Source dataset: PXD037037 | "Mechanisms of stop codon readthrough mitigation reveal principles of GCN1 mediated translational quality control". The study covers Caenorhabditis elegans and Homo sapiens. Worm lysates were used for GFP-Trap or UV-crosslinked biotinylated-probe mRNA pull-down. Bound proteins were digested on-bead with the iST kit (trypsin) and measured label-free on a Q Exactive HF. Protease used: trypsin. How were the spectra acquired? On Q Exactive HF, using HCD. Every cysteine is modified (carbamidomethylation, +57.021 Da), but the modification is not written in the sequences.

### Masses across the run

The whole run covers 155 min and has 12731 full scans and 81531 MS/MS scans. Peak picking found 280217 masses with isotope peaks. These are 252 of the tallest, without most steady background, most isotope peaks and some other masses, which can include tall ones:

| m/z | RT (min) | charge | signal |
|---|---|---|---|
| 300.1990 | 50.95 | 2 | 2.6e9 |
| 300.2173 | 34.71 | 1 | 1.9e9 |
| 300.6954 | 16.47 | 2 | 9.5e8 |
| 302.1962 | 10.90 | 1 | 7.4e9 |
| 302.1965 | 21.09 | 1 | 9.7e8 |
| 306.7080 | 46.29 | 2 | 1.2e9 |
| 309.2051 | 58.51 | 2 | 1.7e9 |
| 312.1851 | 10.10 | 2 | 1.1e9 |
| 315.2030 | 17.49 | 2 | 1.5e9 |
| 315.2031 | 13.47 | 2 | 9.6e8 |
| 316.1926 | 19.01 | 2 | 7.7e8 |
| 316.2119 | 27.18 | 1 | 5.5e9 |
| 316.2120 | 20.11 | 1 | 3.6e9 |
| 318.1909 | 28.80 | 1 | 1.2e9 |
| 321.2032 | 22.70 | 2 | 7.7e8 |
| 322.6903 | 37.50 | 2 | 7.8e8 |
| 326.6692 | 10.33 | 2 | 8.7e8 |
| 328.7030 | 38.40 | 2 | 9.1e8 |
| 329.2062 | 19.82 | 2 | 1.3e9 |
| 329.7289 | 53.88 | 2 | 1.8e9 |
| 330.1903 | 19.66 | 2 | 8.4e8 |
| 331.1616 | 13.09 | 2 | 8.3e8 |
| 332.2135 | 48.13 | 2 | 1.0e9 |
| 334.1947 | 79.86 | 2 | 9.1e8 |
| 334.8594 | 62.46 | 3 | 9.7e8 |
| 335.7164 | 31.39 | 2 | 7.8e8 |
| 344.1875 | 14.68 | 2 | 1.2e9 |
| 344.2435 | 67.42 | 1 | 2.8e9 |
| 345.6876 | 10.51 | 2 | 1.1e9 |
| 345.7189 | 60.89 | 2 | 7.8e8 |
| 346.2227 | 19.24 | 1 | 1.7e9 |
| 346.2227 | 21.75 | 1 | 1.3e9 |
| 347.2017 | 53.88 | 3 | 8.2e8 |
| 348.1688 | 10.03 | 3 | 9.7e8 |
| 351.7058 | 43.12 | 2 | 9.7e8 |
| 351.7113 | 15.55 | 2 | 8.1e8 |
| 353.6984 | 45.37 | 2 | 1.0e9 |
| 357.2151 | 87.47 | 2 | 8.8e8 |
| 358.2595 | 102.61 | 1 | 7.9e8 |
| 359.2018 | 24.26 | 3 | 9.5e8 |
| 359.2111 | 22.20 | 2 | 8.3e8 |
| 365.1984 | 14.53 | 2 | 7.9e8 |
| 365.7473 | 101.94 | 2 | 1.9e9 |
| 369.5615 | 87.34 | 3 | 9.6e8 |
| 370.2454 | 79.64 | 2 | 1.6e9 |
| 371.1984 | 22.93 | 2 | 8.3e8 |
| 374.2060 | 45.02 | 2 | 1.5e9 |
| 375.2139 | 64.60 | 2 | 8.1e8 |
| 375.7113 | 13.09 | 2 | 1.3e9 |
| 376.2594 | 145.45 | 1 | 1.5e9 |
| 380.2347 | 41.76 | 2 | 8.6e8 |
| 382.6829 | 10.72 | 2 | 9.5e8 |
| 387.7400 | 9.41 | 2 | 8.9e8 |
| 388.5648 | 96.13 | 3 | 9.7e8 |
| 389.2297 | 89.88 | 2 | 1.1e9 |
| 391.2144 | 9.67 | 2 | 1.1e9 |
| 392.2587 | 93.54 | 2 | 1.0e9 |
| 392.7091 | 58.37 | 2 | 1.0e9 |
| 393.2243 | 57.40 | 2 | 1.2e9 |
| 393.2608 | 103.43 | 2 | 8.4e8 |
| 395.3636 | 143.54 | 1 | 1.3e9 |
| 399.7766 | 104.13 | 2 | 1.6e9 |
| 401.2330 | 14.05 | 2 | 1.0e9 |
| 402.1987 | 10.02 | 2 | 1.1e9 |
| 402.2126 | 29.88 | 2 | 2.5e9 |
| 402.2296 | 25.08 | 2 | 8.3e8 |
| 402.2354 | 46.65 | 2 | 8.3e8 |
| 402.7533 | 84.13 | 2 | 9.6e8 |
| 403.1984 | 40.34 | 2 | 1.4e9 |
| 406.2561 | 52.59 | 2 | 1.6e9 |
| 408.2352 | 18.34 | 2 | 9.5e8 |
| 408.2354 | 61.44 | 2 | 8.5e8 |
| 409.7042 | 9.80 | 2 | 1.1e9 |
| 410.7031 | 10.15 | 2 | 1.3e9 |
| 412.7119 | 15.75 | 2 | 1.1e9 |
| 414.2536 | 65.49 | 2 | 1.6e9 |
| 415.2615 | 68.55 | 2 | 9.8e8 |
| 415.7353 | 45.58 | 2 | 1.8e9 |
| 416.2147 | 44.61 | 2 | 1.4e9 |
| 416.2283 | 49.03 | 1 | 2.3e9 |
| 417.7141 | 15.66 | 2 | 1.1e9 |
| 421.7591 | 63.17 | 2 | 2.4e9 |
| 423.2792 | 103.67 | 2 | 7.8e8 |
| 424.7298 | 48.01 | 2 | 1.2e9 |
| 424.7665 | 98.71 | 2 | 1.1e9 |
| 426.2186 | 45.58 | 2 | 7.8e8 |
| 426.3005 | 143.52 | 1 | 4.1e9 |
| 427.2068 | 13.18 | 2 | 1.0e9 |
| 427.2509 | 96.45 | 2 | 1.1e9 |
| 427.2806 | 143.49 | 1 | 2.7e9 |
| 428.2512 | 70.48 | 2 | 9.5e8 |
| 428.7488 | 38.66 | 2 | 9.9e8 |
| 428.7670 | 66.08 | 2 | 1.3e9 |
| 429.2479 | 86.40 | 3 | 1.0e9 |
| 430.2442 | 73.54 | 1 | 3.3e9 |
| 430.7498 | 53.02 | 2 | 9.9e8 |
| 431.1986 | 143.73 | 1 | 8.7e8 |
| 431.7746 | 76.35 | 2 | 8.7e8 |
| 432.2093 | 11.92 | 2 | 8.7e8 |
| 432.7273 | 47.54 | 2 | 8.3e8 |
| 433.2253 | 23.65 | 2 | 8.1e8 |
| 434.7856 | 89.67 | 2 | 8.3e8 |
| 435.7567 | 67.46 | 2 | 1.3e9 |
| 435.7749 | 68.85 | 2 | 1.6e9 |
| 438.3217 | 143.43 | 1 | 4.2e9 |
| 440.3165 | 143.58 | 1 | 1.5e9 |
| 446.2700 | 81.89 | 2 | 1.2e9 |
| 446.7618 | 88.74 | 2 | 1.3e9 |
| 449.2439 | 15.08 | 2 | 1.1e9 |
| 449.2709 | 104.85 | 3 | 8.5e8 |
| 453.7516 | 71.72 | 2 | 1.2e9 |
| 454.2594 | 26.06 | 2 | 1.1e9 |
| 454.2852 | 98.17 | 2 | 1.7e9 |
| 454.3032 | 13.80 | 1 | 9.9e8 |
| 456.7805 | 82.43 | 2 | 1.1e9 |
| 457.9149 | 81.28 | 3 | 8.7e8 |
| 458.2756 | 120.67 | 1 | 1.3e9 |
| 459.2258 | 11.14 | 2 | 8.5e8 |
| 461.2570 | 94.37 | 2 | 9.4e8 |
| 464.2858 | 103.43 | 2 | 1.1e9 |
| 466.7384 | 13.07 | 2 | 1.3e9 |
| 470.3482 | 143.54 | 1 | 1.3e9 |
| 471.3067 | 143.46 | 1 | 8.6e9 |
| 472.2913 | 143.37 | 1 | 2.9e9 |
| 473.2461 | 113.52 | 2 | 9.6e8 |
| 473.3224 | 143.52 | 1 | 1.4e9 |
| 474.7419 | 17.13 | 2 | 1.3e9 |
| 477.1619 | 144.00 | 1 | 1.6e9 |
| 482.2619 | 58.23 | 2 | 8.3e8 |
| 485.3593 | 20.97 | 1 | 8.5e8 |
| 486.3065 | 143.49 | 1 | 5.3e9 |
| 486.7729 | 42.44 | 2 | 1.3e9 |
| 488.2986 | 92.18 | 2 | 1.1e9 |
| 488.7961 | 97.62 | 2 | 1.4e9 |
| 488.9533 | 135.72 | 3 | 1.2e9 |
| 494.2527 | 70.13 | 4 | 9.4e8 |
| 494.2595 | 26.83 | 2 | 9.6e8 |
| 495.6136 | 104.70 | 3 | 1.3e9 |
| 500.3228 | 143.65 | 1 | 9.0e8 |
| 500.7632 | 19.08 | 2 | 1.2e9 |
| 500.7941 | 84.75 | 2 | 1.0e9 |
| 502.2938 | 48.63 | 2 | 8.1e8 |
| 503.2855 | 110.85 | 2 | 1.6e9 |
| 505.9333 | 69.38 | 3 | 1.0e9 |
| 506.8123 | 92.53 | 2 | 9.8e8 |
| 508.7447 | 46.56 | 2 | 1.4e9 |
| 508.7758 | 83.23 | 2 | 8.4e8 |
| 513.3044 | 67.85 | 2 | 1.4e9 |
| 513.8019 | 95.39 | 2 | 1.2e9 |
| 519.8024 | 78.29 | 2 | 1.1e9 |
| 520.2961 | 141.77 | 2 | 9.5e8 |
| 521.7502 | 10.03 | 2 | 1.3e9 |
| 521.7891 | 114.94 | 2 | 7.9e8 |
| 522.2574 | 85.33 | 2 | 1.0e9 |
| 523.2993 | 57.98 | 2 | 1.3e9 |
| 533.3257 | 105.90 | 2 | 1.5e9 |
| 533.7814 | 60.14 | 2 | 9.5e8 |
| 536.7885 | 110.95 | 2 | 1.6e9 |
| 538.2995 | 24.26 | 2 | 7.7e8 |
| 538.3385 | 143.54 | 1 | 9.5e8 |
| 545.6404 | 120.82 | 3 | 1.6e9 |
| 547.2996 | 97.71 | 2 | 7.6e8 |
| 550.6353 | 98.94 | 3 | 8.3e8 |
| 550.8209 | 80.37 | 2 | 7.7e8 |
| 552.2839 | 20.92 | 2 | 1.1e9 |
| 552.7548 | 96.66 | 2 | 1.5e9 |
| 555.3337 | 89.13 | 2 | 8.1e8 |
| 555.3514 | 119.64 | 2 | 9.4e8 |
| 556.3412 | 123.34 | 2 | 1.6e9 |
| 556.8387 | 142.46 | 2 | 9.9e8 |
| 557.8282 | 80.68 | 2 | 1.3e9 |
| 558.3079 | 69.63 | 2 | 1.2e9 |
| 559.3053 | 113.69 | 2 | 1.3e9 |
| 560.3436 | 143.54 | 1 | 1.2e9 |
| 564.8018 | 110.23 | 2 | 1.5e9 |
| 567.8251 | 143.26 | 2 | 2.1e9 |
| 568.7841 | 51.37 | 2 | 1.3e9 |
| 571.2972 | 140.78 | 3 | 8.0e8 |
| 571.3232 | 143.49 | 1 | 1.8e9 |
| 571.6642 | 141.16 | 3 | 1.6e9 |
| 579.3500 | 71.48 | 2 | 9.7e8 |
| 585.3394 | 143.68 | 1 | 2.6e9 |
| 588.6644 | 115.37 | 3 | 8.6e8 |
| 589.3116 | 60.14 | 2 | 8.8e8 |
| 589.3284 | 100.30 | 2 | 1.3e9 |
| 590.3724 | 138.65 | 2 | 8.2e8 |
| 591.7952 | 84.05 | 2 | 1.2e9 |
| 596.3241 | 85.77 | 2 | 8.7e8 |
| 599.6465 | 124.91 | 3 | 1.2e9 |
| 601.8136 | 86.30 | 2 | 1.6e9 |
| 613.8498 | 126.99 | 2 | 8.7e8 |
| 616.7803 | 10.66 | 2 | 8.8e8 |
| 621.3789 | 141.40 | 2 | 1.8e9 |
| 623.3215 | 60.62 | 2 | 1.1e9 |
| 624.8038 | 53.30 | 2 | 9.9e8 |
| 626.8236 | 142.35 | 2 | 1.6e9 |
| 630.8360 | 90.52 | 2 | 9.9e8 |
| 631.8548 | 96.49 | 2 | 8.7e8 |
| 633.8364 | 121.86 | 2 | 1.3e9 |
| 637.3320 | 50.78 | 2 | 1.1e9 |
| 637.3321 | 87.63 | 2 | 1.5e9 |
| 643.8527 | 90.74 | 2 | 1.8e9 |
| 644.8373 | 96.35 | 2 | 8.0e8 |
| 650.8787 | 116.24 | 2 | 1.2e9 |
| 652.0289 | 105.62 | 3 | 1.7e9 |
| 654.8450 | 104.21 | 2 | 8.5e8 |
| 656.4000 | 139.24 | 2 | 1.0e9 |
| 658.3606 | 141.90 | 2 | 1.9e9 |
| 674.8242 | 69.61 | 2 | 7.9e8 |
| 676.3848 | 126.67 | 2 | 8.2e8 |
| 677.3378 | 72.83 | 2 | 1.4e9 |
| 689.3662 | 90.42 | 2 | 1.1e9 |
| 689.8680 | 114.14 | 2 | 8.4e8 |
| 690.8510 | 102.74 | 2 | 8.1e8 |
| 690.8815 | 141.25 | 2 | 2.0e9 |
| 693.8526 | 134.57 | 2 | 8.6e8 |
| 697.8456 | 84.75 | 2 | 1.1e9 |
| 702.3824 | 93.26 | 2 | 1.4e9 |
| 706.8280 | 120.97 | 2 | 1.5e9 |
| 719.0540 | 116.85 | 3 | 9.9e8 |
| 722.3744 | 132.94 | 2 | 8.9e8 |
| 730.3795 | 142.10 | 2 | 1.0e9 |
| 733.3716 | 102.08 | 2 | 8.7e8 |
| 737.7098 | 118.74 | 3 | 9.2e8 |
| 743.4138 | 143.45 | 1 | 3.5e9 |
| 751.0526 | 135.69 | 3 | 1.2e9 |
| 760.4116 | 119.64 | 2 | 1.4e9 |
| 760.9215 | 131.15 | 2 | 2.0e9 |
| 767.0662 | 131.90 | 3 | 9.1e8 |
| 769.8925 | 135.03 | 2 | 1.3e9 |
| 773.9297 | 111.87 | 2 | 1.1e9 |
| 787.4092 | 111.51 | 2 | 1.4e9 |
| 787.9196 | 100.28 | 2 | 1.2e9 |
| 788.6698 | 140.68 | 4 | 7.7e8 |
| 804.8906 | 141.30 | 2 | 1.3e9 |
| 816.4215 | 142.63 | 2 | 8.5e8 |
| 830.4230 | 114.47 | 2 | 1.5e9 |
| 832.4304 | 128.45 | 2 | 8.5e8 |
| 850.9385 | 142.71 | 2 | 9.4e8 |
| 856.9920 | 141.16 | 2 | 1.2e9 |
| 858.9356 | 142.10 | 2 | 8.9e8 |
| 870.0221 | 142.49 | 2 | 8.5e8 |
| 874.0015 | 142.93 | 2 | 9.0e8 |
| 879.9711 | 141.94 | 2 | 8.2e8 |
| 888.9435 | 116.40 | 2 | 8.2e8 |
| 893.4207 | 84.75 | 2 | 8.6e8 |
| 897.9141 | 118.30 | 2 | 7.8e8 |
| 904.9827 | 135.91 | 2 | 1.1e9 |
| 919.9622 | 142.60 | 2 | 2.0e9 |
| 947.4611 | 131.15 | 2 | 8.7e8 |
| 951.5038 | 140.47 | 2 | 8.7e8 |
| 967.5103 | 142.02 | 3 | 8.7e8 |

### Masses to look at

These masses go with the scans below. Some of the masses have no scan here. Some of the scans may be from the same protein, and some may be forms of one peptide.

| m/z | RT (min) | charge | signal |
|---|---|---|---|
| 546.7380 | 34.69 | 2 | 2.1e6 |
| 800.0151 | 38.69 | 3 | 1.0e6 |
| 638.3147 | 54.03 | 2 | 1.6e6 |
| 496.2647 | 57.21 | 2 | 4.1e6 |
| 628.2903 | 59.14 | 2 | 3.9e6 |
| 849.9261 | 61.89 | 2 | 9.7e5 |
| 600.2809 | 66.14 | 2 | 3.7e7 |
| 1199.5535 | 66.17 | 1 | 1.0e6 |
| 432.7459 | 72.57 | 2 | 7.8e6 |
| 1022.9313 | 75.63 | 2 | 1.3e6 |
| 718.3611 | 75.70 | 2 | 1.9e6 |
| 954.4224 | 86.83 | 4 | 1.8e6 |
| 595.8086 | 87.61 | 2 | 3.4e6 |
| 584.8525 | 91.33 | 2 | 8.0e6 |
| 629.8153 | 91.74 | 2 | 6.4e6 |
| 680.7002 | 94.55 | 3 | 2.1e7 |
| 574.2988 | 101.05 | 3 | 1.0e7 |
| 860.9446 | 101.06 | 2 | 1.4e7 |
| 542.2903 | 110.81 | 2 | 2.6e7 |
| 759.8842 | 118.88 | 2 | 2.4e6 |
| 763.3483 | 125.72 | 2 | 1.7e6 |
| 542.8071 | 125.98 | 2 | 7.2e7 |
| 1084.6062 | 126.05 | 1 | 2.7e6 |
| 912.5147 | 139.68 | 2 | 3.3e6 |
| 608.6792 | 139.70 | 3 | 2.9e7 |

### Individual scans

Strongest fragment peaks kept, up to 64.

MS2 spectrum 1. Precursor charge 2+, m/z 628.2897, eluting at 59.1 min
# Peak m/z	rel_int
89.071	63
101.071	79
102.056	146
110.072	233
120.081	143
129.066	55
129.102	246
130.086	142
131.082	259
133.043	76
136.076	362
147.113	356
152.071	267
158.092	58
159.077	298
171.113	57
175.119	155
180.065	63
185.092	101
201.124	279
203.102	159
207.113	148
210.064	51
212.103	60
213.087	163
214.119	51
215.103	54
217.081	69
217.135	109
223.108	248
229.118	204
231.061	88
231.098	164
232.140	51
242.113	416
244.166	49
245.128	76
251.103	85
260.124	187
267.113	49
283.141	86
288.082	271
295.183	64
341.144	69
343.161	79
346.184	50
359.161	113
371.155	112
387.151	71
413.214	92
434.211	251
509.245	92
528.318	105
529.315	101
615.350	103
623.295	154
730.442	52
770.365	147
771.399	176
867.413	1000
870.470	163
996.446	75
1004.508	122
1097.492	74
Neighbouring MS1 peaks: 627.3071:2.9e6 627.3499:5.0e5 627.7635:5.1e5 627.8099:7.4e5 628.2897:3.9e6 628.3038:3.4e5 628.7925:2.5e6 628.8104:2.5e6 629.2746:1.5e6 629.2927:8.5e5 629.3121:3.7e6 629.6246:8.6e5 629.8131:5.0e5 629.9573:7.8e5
Match: SATEPFNYNGR
How sure: 0.99
Other possibilities: nothing close
Source protein: CX domain-containing protein (pqn-83, Q9U2K1)
Fragment assignments: 102.056 = E immonium; 120.081 = F immonium; 131.082 = a2; 136.076 = Y immonium; 158.092 = y1-NH3; 159.077 = b2; 175.119 = y1; 203.102 = int. TE-CO; 213.087 = int. TE-H2O; 217.135 = int. PF-CO; 231.098 = int. TE; 232.140 = y2; 242.113 = b3-H2O; 245.128 = int. PF; 260.124 = b3; 346.184 = y3; 371.155 = b4-H2O; 434.211 = y7++; 509.245 = y4; 623.295 = y5; 770.365 = y6; 867.413 = y7; 996.446 = y8; 1097.492 = y9
Probable co-eluting peptide: DDGVVSSLAHEK/2 at m/z 628.81, with 147.113 = y1; 231.061 = b2; 288.082 = b3; 387.151 = b4; 413.214 = y3; 771.399 = y7; 870.470 = y8

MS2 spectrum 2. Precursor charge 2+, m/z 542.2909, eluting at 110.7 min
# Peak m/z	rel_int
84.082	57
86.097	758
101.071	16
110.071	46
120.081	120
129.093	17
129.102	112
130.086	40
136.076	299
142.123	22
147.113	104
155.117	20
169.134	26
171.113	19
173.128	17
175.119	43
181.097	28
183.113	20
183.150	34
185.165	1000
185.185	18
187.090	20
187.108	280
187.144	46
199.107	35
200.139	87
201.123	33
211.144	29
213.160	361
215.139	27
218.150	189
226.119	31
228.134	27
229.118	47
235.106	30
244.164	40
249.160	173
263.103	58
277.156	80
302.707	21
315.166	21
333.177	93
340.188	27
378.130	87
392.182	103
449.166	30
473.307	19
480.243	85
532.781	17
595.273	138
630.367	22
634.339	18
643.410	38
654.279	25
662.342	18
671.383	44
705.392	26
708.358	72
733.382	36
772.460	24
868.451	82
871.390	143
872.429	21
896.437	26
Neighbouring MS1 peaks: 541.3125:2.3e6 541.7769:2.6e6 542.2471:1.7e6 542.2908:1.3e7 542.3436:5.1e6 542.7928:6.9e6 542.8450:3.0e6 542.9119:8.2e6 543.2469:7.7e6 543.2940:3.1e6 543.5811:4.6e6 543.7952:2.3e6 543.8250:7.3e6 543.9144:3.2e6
Match: VIYIDFDAK
How sure: 0.99
Other possibilities: nothing close
Source protein: Mitochondrial import inner membrane translocase subunit TIM50 (scpl-4, Q22647)
Fragment assignments: 84.082 = K-NH3 immonium; 86.097 = L/I immonium; 120.081 = F immonium; 129.102 = y1-H2O; 130.086 = y1-NH3; 136.076 = Y immonium; 147.113 = y1; 185.165 = a2; 200.139 = y2-H2O; 201.123 = y2-NH3; 213.160 = b2; 218.150 = y2; 229.118 = int. ID; 235.106 = int. DF-CO; 249.160 = int. IY-CO; 263.103 = int. DF; 277.156 = int. IY; 315.166 = y3-H2O; 333.177 = y3; 378.130 = int. DFD; 392.182 = int. YID; 449.166 = int. DFDA; 480.243 = y4; 595.273 = y5; 708.358 = y6

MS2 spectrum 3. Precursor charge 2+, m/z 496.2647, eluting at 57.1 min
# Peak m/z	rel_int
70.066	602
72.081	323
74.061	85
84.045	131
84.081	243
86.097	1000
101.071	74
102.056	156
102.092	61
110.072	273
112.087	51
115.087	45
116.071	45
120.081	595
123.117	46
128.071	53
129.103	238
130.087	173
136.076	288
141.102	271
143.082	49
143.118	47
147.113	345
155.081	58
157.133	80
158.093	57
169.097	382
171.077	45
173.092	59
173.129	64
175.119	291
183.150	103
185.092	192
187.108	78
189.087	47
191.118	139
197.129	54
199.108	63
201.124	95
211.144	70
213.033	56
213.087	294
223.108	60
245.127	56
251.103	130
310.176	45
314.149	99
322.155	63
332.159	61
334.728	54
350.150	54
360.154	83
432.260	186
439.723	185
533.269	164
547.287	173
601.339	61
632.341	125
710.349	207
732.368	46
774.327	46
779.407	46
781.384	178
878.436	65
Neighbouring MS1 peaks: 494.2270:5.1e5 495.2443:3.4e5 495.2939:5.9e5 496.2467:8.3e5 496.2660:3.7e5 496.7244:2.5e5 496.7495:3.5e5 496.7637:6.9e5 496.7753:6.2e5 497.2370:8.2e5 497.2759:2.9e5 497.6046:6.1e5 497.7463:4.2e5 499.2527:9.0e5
Match: IPAYN[Deamidated]GISR
How sure: 0.99
Other possibilities: nothing close
Source protein: Large ribosomal subunit protein mL43 (mrpl-34, O02220)
Fragment assignments: 70.066 = P immonium; 86.097 = L/I immonium; 112.087 = R-NH3 immonium; 136.076 = Y immonium; 158.093 = y1-NH3; 175.119 = y1; 183.150 = a2; 211.144 = b2; 245.127 = y2-NH3; 332.159 = int. PAY; 432.260 = y4; 439.723 = y8++; 547.287 = y5; 710.349 = y6; 781.384 = y7; 878.436 = y8

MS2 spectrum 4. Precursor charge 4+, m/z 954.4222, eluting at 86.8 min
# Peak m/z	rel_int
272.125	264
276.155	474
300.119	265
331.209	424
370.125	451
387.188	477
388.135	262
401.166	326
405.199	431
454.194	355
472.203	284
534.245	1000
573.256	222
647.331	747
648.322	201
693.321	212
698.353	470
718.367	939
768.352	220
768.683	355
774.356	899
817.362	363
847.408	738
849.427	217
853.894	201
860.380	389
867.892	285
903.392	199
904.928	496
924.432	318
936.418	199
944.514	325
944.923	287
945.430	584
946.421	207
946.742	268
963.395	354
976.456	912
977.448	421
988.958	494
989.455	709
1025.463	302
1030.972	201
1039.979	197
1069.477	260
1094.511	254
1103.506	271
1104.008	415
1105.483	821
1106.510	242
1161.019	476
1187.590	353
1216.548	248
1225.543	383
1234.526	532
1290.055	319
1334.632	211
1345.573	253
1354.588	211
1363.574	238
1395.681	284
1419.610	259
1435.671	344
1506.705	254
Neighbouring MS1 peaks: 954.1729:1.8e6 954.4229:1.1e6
Match: SPSPSPHEGSPTGIEHHLETQDEEEEEEALEEEK isolated at M+2
How sure: 0.99
Other possibilities: nothing close
Source protein: Putative choline-phosphate cytidylyltransferase (pcyt-1, P49583)
Fragment assignments: 272.125 = b3; 276.155 = y2; 370.125 = int. EEE-H2O; 387.188 = y3-H2O; 388.135 = int. EEE; 405.199 = y3; 534.245 = y4; 647.331 = y5; 693.321 = b20+++; 718.367 = y6; 774.356 = b22+++; 817.362 = b23+++; 847.408 = y7; 860.380 = b24+++; 867.892 = b17++; 903.392 = b25+++; 924.432 = b18++; 946.421 = b26+++; 976.456 = y8; 988.958 = b19++; 989.455 = b19++ isotope; 1094.511 = b21-H2O++; 1103.506 = b21++; 1104.008 = b21++ isotope; 1105.483 = y9; 1161.019 = b22++; 1216.548 = b23-H2O++; 1225.543 = b23++; 1234.526 = y10; 1290.055 = b24++; 1345.573 = y11-H2O; 1354.588 = b25++; 1363.574 = y11

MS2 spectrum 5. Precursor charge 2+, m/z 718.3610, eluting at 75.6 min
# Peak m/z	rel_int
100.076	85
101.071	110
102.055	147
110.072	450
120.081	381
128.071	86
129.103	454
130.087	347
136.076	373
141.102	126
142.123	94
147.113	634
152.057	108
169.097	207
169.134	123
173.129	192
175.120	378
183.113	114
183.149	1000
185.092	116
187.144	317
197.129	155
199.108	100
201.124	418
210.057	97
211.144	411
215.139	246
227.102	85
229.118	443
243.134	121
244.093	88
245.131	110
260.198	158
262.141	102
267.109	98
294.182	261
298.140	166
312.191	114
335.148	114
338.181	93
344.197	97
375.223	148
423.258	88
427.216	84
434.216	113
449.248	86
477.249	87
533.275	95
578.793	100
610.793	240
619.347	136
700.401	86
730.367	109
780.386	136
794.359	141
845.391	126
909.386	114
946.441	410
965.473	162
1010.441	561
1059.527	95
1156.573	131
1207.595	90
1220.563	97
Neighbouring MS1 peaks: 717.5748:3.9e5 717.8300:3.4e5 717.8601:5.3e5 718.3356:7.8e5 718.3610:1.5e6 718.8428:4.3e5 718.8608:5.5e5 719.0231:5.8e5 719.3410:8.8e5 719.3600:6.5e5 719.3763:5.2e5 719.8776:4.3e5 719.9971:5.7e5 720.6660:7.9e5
Match: VELENAGNGEYLK
How sure: 0.90
Other possibilities: ITPITDNM[Oxidation]VVCR isolated at M+1 (0.05)
Source protein: Calponin-homology (CH) domain-containing protein (cpt-2, G5ECS9)
Fragment assignments for the leading candidate: 102.055 = E immonium; 129.103 = y1-H2O; 130.087 = y1-NH3; 136.076 = Y immonium; 147.113 = y1; 201.124 = a2; 229.118 = b2; 260.198 = y2; 423.258 = y3; 780.386 = y7; 965.473 = y9; 1207.595 = y11

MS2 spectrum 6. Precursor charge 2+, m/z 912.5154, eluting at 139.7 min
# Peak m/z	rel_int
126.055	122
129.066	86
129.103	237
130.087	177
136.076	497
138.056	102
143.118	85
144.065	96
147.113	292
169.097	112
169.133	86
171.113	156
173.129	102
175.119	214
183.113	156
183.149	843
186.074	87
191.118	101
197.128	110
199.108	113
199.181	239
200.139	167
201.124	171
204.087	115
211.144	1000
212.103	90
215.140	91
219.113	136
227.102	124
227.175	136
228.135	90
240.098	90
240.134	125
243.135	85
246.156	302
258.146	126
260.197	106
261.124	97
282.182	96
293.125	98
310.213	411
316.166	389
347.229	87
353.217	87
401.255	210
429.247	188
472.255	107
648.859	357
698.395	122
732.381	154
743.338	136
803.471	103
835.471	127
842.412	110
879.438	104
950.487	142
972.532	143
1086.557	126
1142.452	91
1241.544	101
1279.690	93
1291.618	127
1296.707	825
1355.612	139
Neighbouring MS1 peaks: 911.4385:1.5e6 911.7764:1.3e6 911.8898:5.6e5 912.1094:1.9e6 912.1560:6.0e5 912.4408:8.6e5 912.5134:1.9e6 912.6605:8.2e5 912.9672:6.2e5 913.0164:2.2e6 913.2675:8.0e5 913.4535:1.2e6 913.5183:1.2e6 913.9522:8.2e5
Match: FAPIVPINHGNVFASIK
How sure: 0.99
Other possibilities: nothing close
Source protein: Mitochondrial import inner membrane translocase subunit TIM50 (scpl-4, Q22647)
Fragment assignments: 129.103 = y1-H2O; 130.087 = y1-NH3; 147.113 = y1; 191.118 = a2; 219.113 = b2; 260.197 = y2; 282.182 = int. API; 310.213 = int. PIV; 316.166 = b3; 347.229 = y3; 401.255 = a4; 429.247 = b4; 648.859 = y12++; 698.395 = y13++; 835.471 = y8; 972.532 = y9; 1279.690 = y12-NH3; 1296.707 = y12

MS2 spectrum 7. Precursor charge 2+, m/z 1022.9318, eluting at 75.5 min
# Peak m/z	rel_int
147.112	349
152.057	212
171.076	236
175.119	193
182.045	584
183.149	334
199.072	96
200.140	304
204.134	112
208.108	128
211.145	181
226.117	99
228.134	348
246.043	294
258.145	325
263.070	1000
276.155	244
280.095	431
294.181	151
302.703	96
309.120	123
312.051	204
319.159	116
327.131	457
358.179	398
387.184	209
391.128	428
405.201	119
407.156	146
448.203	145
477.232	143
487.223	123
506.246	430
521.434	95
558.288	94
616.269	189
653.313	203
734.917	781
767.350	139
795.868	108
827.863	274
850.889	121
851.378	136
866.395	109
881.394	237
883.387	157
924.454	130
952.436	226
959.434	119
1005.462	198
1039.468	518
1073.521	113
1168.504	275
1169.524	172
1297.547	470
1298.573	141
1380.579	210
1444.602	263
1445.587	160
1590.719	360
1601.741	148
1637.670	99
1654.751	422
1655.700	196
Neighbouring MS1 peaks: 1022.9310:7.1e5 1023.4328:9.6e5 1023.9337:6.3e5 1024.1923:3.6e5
Match: DM[Oxidation]QPLM[Oxidation]EESANNFTEEK
How sure: 0.99
Other possibilities: nothing close
Source protein: Protein NDRG3 (ndrr-1, Q9U283)
Fragment assignments: 147.112 = y1; 183.149 = int. PL-CO; 199.072 = b2-CH4SO; 211.145 = int. PL; 226.117 = int. QP; 258.145 = y2-H2O; 263.070 = b2; 276.155 = y2; 327.131 = b3-CH4SO; 358.179 = int. PLM[Oxidation]; 387.184 = y3-H2O; 391.128 = b3; 405.201 = y3; 487.223 = int. PLM[Oxidation]E; 506.246 = y4; 616.269 = int. PLM[Oxidation]EE; 653.313 = y5; 767.350 = y6; 795.868 = y14-CH4SO++; 827.863 = y14++; 881.394 = y7; 883.387 = y15-NH3++; 952.436 = y8; 1039.468 = y9; 1168.504 = y10; 1297.547 = y11; 1444.602 = y12; 1590.719 = y14-CH4SO; 1637.670 = y14-NH3; 1654.751 = y14

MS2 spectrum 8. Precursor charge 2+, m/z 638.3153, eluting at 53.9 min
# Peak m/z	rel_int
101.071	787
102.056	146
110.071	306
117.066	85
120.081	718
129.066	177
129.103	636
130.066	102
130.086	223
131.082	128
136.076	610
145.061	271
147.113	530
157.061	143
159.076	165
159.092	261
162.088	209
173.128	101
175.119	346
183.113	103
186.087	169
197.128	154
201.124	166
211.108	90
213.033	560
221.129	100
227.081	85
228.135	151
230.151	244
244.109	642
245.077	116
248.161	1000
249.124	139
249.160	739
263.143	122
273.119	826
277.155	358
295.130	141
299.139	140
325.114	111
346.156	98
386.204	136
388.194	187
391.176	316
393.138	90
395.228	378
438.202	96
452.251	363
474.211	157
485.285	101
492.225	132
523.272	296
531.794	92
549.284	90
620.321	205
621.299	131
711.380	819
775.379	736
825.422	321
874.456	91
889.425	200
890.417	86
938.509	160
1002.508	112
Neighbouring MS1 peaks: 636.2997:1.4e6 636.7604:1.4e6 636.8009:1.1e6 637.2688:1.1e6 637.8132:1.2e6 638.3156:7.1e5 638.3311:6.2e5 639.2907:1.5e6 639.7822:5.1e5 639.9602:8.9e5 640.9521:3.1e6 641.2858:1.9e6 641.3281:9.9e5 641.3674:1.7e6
Match: SGQLNPENM[Oxidation]LR isolated at M+1
How sure: 0.98
Other possibilities: nothing close
Source protein: Mitochondrial import inner membrane translocase subunit TIM50 (scpl-4, Q22647)
Fragment assignments: 101.071 = Q immonium; 102.056 = E immonium; 117.066 = a2; 145.061 = b2; 175.119 = y1; 273.119 = b3; 386.204 = b4; 388.194 = y6++; 485.285 = y4-CH4SO; 549.284 = y4; 711.380 = y6-CH4SO; 775.379 = y6; 825.422 = y7-CH4SO; 889.425 = y7; 938.509 = y8-CH4SO; 1002.508 = y8

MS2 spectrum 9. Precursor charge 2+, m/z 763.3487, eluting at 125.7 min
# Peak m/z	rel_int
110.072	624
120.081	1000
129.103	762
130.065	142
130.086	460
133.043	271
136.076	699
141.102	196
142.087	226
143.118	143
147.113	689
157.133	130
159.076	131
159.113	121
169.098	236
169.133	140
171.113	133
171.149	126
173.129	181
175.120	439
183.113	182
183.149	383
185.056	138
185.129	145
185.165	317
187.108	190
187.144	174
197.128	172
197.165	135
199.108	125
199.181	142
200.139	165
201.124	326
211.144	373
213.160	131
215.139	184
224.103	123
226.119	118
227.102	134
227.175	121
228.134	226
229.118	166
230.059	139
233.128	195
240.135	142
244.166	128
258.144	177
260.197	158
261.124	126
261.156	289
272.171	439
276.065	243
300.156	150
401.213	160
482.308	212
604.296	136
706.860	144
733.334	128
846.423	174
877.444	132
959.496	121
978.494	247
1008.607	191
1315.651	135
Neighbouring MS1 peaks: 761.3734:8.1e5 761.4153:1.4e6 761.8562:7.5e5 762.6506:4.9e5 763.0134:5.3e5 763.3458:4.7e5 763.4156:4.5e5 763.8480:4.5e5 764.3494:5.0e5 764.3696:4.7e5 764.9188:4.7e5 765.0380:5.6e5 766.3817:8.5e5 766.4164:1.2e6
Match: CDSGFILEDLDNK
How sure: 0.99
Other possibilities: nothing close
Source protein: D-2-hydroxyglutarate dehydrogenase, mitochondrial (dhgd-1, G5EE46)
Fragment assignments: 120.081 = F immonium; 129.103 = y1-H2O; 130.086 = y1-NH3; 133.043 = a1; 147.113 = y1; 261.156 = y2; 276.065 = b2; 604.296 = y5; 733.334 = y6; 846.423 = y7; 959.496 = y8

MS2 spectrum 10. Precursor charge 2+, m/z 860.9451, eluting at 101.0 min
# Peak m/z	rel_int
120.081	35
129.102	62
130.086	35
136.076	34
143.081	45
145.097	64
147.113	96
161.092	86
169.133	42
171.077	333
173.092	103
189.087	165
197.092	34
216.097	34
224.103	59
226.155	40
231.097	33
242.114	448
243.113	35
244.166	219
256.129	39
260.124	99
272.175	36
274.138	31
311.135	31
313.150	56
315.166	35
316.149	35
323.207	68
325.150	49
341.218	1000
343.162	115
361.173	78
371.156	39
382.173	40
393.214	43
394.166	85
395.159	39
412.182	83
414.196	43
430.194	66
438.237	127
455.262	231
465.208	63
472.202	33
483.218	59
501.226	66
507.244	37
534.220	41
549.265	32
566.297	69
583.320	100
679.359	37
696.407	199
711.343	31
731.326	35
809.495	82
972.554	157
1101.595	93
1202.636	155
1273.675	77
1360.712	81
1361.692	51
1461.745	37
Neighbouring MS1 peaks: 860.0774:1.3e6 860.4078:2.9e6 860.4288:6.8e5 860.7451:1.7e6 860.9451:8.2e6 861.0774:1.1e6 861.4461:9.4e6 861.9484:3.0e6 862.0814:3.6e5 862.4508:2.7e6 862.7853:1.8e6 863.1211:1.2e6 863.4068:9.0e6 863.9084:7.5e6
Match: STATSATEYILQNPPK
How sure: 0.99
Other possibilities: nothing close
Source protein: Large ribosomal subunit protein mL43 (mrpl-34, O02220)
Fragment assignments: 129.102 = y1-H2O; 130.086 = y1-NH3; 136.076 = Y immonium; 145.097 = int. TA-CO; 147.113 = y1; 161.092 = a2; 171.077 = b2-H2O; 173.092 = int. TA; 189.087 = b2; 226.155 = y2-H2O; 231.097 = int. TE; 242.114 = b3-H2O; 244.166 = y2; 256.129 = int. TAT-H2O; 260.124 = b3; 274.138 = int. TAT; 323.207 = y3-H2O; 341.218 = y3; 343.162 = b4-H2O; 361.173 = b4; 430.194 = b5-H2O; 438.237 = y4-NH3; 455.262 = y4; 501.226 = b6-H2O; 507.244 = int. TEYI; 566.297 = y5-NH3; 583.320 = y5; 696.407 = y6; 731.326 = b8-H2O; 809.495 = y7; 972.554 = y8; 1101.595 = y9; 1202.636 = y10; 1273.675 = y11; 1360.712 = y12

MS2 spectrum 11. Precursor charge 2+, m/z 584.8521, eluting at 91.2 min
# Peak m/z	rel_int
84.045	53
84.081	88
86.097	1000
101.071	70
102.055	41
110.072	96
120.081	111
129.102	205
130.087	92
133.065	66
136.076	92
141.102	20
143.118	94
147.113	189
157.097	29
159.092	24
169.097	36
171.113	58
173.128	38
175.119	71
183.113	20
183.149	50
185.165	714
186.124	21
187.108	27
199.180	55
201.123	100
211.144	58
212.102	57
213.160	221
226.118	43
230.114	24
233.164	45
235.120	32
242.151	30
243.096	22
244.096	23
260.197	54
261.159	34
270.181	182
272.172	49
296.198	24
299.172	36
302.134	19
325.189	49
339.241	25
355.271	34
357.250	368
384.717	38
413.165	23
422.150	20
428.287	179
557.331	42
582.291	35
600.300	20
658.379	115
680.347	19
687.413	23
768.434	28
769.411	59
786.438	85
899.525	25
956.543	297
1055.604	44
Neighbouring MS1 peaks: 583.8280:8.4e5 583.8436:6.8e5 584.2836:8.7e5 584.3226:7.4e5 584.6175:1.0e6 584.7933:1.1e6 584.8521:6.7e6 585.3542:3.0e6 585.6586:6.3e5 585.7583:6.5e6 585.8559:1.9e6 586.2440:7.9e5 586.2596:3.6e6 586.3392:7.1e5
Match: unidentified

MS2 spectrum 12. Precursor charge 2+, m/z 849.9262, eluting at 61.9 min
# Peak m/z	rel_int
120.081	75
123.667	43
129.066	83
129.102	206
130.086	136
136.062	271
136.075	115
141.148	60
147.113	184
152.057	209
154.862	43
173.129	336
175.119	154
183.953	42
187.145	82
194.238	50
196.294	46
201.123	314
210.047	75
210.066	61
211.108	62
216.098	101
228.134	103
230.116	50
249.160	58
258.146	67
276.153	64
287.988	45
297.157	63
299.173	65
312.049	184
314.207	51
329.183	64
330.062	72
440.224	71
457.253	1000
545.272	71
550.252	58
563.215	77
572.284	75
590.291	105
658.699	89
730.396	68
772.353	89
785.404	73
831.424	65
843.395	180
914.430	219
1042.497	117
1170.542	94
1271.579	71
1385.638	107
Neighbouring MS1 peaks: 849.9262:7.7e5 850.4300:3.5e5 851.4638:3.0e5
Match: TVLNTQQAAEADPANR
How sure: 0.99
Other possibilities: nothing close
Source protein: Mitoferrin (mfn-1, Q23125)
Fragment assignments: 173.129 = a2; 175.119 = y1; 201.123 = b2; 216.098 = int. NT; 228.134 = int. LN; 314.207 = b3; 329.183 = int. LNT; 440.224 = y4-NH3; 457.253 = y4; 572.284 = y5; 772.353 = y7; 785.404 = b7; 843.395 = y8; 914.430 = y9; 1042.497 = y10; 1170.542 = y11; 1271.579 = y12; 1385.638 = y13

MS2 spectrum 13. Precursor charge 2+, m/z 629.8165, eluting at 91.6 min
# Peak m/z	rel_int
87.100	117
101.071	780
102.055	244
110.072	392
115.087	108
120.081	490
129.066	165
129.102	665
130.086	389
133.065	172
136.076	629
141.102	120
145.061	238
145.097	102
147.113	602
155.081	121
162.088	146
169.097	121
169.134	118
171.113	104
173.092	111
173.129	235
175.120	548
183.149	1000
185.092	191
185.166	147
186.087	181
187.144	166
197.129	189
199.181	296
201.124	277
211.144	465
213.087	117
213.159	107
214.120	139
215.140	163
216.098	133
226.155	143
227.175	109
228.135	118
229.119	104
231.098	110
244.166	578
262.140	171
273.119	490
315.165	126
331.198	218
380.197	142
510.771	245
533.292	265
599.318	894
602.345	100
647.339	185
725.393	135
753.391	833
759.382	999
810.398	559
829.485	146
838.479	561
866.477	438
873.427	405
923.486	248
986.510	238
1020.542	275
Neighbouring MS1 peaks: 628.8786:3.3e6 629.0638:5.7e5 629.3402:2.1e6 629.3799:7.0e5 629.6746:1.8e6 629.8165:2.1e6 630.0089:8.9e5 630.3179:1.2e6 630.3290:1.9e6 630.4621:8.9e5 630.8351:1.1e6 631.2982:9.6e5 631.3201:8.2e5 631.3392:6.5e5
Match: SGQLNPENMLR
How sure: 0.99
Other possibilities: nothing close
Source protein: Mitochondrial import inner membrane translocase subunit TIM50 (scpl-4, Q22647)
Fragment assignments: 101.071 = Q immonium; 102.055 = E immonium; 145.061 = b2; 175.120 = y1; 273.119 = b3; 380.197 = y6++; 533.292 = y4; 759.382 = y6; 873.427 = y7; 986.510 = y8

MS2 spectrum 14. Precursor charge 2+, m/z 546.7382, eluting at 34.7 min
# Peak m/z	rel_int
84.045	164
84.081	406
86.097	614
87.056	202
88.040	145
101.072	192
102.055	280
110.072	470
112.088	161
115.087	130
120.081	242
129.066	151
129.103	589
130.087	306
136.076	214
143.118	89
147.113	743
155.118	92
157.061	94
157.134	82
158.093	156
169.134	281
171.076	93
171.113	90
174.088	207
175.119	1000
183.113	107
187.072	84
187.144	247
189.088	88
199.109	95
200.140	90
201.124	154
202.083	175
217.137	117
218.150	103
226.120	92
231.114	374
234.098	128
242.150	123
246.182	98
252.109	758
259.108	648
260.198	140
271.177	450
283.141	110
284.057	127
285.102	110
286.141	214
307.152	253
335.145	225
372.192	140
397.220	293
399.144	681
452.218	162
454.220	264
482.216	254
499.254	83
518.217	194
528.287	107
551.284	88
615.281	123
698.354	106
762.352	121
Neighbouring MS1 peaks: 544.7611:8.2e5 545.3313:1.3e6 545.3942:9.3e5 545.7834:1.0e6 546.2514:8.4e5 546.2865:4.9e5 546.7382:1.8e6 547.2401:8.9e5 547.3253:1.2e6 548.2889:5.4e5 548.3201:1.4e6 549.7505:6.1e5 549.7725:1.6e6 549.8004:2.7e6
Match: NSEFYSM[Oxidation]AK
How sure: 0.99
Other possibilities: nothing close
Source protein: Multidrug resistance-associated protein 1 (mrp-4, G5EFP3)
Fragment assignments: 84.045 = E-H2O immonium; 84.081 = K-NH3 immonium; 87.056 = a1; 102.055 = E immonium; 120.081 = F immonium; 129.103 = y1-H2O; 130.087 = y1-NH3; 136.076 = Y immonium; 147.113 = y1; 174.088 = a2; 200.140 = y2-H2O; 201.124 = y2-NH3; 202.083 = b2; 218.150 = y2; 452.218 = y4; 551.284 = y5-CH4SO; 615.281 = y5; 698.354 = y6-CH4SO; 762.352 = y6

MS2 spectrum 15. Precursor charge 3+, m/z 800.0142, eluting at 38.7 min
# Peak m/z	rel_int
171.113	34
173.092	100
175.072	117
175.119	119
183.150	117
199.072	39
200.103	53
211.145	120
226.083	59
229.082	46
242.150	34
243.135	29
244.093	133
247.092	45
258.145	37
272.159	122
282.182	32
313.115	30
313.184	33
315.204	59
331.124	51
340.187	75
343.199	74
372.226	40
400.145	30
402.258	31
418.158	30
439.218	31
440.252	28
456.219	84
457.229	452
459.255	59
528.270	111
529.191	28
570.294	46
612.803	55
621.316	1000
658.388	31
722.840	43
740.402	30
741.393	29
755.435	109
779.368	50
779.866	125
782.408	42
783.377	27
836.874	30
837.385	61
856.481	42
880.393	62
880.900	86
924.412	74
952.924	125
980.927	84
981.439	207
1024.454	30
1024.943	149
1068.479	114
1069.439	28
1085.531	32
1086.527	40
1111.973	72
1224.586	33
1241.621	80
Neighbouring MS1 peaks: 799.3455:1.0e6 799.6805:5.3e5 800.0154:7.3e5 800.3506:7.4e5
Match: SSSSSGGSSDN[Deamidated]SDPGNAEEIEARR isolated at M+1
How sure: 0.85
Other possibilities: nothing close
Source protein: Mitochondrial import inner membrane translocase subunit TIM50 (scpl-4, Q22647)
Fragment assignments: 175.072 = b2; 175.119 = y1; 243.135 = int. EI; 244.093 = b3-H2O; 331.124 = b4-H2O; 402.258 = y3; 418.158 = b5-H2O; 612.803 = y11-NH3++; 621.316 = y11++; 779.866 = y14++; 837.385 = y15++; 880.900 = y16++; 924.412 = y17++; 952.924 = y18++; 981.439 = y19++; 1024.943 = y20++; 1111.973 = y22++; 1224.586 = y11-NH3; 1241.621 = y11

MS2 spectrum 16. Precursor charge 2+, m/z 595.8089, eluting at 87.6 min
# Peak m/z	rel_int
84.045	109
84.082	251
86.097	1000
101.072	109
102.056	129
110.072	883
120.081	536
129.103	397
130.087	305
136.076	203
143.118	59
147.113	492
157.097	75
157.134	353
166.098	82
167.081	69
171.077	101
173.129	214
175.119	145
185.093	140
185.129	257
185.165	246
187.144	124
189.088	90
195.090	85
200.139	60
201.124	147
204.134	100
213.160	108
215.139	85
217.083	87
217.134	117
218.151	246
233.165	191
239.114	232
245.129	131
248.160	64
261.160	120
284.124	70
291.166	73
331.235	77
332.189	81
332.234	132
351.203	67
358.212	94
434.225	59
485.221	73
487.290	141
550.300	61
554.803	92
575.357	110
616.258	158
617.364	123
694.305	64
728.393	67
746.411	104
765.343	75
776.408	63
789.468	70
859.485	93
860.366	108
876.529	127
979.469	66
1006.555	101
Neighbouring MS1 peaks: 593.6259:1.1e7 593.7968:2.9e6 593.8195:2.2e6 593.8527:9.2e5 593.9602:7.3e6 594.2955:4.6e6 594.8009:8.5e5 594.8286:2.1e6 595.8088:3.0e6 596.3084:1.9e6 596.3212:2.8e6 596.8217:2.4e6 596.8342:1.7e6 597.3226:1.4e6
Match: HTVM[Oxidation]MPFLAK
How sure: 0.95
Other possibilities: nothing close
Source protein: Probable coatomer subunit gamma (copg-1, Q22498)
Fragment assignments: 84.082 = K-NH3 immonium; 86.097 = L/I immonium; 110.072 = H immonium; 120.081 = F immonium; 129.103 = y1-H2O; 130.087 = y1-NH3; 147.113 = y1; 157.134 = int. LA-CO; 185.129 = int. LA; 200.139 = y2-H2O; 201.124 = y2-NH3; 217.134 = int. PF-CO; 218.151 = y2; 233.165 = int. FL-CO; 239.114 = b2; 245.129 = int. PF; 261.160 = int. FL; 331.235 = y3; 358.212 = int. PFL; 485.221 = b4; 575.357 = y5; 616.258 = b5

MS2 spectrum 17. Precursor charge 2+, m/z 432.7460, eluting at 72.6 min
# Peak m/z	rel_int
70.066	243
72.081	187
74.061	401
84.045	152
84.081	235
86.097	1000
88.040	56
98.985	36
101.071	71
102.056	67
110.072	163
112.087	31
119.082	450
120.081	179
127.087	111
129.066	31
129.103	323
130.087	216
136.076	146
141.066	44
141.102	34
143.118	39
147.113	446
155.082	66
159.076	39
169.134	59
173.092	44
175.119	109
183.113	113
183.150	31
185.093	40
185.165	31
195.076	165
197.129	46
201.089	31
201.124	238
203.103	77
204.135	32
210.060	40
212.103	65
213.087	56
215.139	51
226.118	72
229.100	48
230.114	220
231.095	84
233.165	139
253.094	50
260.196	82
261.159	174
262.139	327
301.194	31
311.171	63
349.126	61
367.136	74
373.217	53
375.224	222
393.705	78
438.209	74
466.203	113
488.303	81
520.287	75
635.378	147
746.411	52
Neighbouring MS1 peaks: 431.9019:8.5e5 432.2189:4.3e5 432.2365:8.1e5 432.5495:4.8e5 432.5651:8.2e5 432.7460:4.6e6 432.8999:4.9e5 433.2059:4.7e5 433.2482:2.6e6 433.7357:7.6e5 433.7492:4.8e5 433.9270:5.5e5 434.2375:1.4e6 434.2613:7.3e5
Match: TQFLLDK
How sure: 0.99
Other possibilities: nothing close
Source protein: Apolipoprotein L3-like (CELE_F07F6.8, Q8WQF7)
Fragment assignments: 74.061 = a1; 84.045 = Q-NH3 immonium; 84.081 = K-NH3 immonium; 86.097 = L/I immonium; 88.040 = D immonium; 101.071 = Q immonium; 120.081 = F immonium; 129.103 = y1-H2O; 130.087 = y1-NH3; 147.113 = y1; 212.103 = b2-H2O; 213.087 = b2-NH3; 230.114 = b2; 233.165 = int. FL-CO; 261.159 = int. FL; 262.139 = y2; 373.217 = y6-H2O++; 375.224 = y3; 635.378 = y5; 746.411 = y6-NH3

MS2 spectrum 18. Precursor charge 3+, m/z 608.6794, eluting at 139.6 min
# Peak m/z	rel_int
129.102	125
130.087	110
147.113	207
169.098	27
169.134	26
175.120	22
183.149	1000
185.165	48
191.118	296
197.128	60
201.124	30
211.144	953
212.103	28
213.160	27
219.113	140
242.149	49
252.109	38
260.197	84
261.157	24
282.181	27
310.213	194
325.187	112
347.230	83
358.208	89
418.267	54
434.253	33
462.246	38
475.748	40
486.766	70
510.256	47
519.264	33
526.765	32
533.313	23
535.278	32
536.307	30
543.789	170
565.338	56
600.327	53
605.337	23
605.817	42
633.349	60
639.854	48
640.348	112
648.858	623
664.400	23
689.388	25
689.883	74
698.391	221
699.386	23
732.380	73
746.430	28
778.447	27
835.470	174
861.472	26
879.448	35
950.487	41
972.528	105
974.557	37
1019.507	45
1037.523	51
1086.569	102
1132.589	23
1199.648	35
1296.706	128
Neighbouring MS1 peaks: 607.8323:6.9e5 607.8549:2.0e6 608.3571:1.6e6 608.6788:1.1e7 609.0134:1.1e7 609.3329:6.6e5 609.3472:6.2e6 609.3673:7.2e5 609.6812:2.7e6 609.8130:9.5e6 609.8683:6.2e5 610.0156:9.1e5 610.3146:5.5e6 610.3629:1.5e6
Same neutral mass as scan 6, in a different charge state and at about the same time. Shared peaks include that scan's y1, y2, y3, y8, y9, y12, y12++ and y13++.
Match: FAPIVPINHGNVFASIK
How sure: 0.99
Other possibilities: nothing close
Source protein: Mitochondrial import inner membrane translocase subunit TIM50 (scpl-4, Q22647)
Fragment assignments: 129.102 = y1-H2O; 130.087 = y1-NH3; 147.113 = y1; 169.098 = int. AP; 169.134 = int. VP-CO; 183.149 = int. PI-CO; 185.165 = int. IV-CO; 191.118 = a2; 197.128 = int. VP; 201.124 = y4-NH3++; 211.144 = int. PI; 213.160 = int. IV; 219.113 = b2; 252.109 = int. NH; 260.197 = y2; 282.181 = int. API; 310.213 = int. PIV; 325.187 = int. PIN; 347.230 = y3; 418.267 = y4; 462.246 = int. PINH; 486.766 = y9++; 519.264 = int. PINHG; 535.278 = y10-NH3++; 543.789 = y10++; 565.338 = y5; 600.327 = y11++; 639.854 = y12-H2O++; 640.348 = y12-NH3++; 648.858 = y12++; 664.400 = y6; 689.388 = y13-H2O++; 689.883 = y13-NH3++; 698.391 = y13++; 778.447 = y7; 835.470 = y8; 972.528 = y9; 1086.569 = y10; 1199.648 = y11; 1296.706 = y12

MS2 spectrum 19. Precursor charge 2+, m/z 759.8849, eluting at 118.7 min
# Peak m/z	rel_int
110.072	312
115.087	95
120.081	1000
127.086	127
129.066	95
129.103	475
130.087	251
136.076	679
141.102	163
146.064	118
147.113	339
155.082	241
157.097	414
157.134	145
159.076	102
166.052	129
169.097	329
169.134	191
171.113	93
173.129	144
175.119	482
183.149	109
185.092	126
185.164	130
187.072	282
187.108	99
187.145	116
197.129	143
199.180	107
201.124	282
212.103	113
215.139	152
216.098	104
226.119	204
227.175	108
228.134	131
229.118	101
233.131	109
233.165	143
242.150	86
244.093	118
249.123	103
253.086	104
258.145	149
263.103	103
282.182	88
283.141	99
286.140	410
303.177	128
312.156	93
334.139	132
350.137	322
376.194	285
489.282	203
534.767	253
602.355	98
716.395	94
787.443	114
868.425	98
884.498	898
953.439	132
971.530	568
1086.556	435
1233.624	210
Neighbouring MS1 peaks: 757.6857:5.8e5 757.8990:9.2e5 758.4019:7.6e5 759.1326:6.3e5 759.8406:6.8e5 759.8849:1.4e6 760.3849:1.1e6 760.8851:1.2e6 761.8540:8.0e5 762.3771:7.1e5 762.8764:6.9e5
Match: VGEFDSPANLLSNR
How sure: 0.99
Other possibilities: nothing close
Source protein: Multidrug resistance-associated protein 1 (mrp-4, G5EFP3)
Fragment assignments: 120.081 = F immonium; 129.103 = a2; 141.102 = int. PA-CO; 157.097 = b2; 159.076 = int. GE-CO; 169.097 = int. PA; 173.129 = int. LS-CO; 175.119 = y1; 185.092 = int. SP; 187.072 = int. GE; 199.180 = int. LL-CO; 201.124 = int. LS; 227.175 = int. LL; 228.134 = int. NL; 258.145 = a3; 263.103 = int. FD; 283.141 = int. PAN; 286.140 = b3; 334.139 = int. GEF; 350.137 = int. FDS; 376.194 = y3; 489.282 = y4; 787.443 = y7; 884.498 = y8; 971.530 = y9; 1086.556 = y10; 1233.624 = y11

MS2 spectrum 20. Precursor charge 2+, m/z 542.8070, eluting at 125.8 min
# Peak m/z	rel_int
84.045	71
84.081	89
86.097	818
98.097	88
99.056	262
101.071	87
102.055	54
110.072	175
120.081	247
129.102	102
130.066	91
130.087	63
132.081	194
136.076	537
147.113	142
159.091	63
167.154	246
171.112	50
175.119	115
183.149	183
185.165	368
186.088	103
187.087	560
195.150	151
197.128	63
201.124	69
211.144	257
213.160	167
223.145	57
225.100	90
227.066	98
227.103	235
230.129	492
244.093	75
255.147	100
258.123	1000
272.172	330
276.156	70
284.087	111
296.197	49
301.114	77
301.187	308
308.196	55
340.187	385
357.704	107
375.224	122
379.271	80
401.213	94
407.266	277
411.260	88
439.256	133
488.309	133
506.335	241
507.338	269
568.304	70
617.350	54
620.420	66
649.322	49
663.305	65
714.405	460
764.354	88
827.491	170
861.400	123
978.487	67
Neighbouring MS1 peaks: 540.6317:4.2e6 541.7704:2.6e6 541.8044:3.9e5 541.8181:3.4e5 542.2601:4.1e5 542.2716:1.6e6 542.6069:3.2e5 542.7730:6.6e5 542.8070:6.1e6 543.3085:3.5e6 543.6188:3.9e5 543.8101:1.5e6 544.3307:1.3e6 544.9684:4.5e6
Match: AWLPELVEK
How sure: 0.99
Other possibilities: nothing close
Source protein: Probable methylmalonate-semialdehyde/malonate-semialdehyde dehydrogenase [acylating], mitochondrial (alh-8, P52713)
Fragment assignments: 84.045 = E-H2O immonium; 84.081 = K-NH3 immonium; 86.097 = L/I immonium; 102.055 = E immonium; 129.102 = y1-H2O; 130.087 = y1-NH3; 147.113 = y1; 159.091 = W immonium; 230.129 = a2; 258.123 = b2; 276.156 = y2; 340.187 = int. LPE; 357.704 = y6++; 375.224 = y3; 439.256 = int. PELV; 488.309 = y4; 617.350 = y5; 714.405 = y6; 827.491 = y7

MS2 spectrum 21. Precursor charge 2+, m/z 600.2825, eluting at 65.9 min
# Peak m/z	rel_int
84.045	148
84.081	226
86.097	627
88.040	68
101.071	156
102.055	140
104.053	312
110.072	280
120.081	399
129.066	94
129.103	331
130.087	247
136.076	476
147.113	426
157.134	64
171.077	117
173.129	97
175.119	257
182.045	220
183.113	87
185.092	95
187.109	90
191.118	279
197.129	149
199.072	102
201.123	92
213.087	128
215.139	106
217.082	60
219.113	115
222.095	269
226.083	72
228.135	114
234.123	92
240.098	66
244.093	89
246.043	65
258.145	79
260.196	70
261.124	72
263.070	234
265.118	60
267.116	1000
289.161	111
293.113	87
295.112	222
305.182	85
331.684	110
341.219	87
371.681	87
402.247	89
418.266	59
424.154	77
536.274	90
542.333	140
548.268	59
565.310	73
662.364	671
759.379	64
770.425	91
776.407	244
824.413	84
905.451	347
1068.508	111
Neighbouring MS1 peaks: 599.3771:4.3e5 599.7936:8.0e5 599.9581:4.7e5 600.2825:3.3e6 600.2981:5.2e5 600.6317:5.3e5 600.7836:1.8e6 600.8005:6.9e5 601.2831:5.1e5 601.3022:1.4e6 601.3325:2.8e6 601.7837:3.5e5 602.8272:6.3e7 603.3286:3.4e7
Match: DM[Oxidation]LYLDASQK
How sure: 0.90
Other possibilities: nothing close
Source protein: Calponin-homology (CH) domain-containing protein (cpt-2, G5ECS9)
Fragment assignments: 84.045 = Q-NH3 immonium; 84.081 = K-NH3 immonium; 86.097 = L/I immonium; 88.040 = a1; 101.071 = Q immonium; 104.053 = M immonium; 129.103 = y1-H2O; 130.087 = y1-NH3; 136.076 = Y immonium; 147.113 = y1; 199.072 = b2-CH4SO; 258.145 = y2-NH3; 263.070 = b2; 548.268 = y5; 824.413 = y7

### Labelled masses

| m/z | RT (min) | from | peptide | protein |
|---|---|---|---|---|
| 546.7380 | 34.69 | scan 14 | NSEFYSM[Oxidation]AK | mrp-4 |
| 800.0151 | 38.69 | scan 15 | SSSSSGGSSDN[Deamidated]SDPGNAEEIEARR isolated at M+1 | scpl-4 |
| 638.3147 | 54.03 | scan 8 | SGQLNPENM[Oxidation]LR isolated at M+1 | scpl-4 |
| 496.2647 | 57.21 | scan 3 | IPAYN[Deamidated]GISR | mrpl-34 |
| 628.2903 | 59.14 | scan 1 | SATEPFNYNGR | pqn-83 |
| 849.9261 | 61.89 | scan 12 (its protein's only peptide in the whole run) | TVLNTQQAAEADPANR | mfn-1 (rests on one peptide) |
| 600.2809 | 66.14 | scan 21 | DM[Oxidation]LYLDASQK | cpt-2 |
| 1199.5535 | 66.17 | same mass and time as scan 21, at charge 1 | DM[Oxidation]LYLDASQK | cpt-2 |
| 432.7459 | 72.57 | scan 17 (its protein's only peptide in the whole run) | TQFLLDK | Apolipoprotein L3-like (Q8WQF7) (rests on one peptide) |
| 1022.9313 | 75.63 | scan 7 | DM[Oxidation]QPLM[Oxidation]EESANNFTEEK | ndrr-1 |
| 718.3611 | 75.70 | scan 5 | VELENAGNGEYLK | cpt-2 |
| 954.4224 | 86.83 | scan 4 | SPSPSPHEGSPTGIEHHLETQDEEEEEEALEEEK isolated at M+2 | pcyt-1 |
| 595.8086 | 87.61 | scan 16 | HTVM[Oxidation]MPFLAK | copg-1 |
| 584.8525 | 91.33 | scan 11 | unlabelled | - |
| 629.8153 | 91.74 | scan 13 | SGQLNPENMLR | scpl-4 |
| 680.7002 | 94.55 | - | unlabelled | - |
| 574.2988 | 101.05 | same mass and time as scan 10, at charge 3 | STATSATEYILQNPPK | mrpl-34 |
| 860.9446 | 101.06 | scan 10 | STATSATEYILQNPPK | mrpl-34 |
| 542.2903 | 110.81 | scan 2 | VIYIDFDAK | scpl-4 |
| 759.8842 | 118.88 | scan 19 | VGEFDSPANLLSNR | mrp-4 |
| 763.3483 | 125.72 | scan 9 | CDSGFILEDLDNK | dhgd-1 |
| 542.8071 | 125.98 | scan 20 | AWLPELVEK | alh-8 |
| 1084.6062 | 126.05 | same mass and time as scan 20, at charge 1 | AWLPELVEK | alh-8 |
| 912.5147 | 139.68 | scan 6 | FAPIVPINHGNVFASIK | scpl-4 |
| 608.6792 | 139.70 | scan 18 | FAPIVPINHGNVFASIK | scpl-4 |

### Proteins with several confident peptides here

- Scans 2, 6, 8, 13, 15 and 18: 4 peptides of Mitochondrial import inner membrane translocase subunit TIM50 (scpl-4, Q22647). These scans cover residues 48-64, 136-159 and 345-364 of its 452 residues.
- Scans 3 and 10: 2 peptides of Large ribosomal subunit protein mL43 (mrpl-34, O02220). These scans cover residues 32-40 and 174-189 of its 189 residues.
- Scans 5 and 21: 2 peptides of Calponin-homology (CH) domain-containing protein (cpt-2, G5ECS9). These scans cover residues 225-234 and 298-310 of its 646 residues.
- Scans 14 and 19: 2 peptides of Multidrug resistance-associated protein 1 (mrp-4, G5EFP3). These scans cover residues 1546-1568 of its 1573 residues.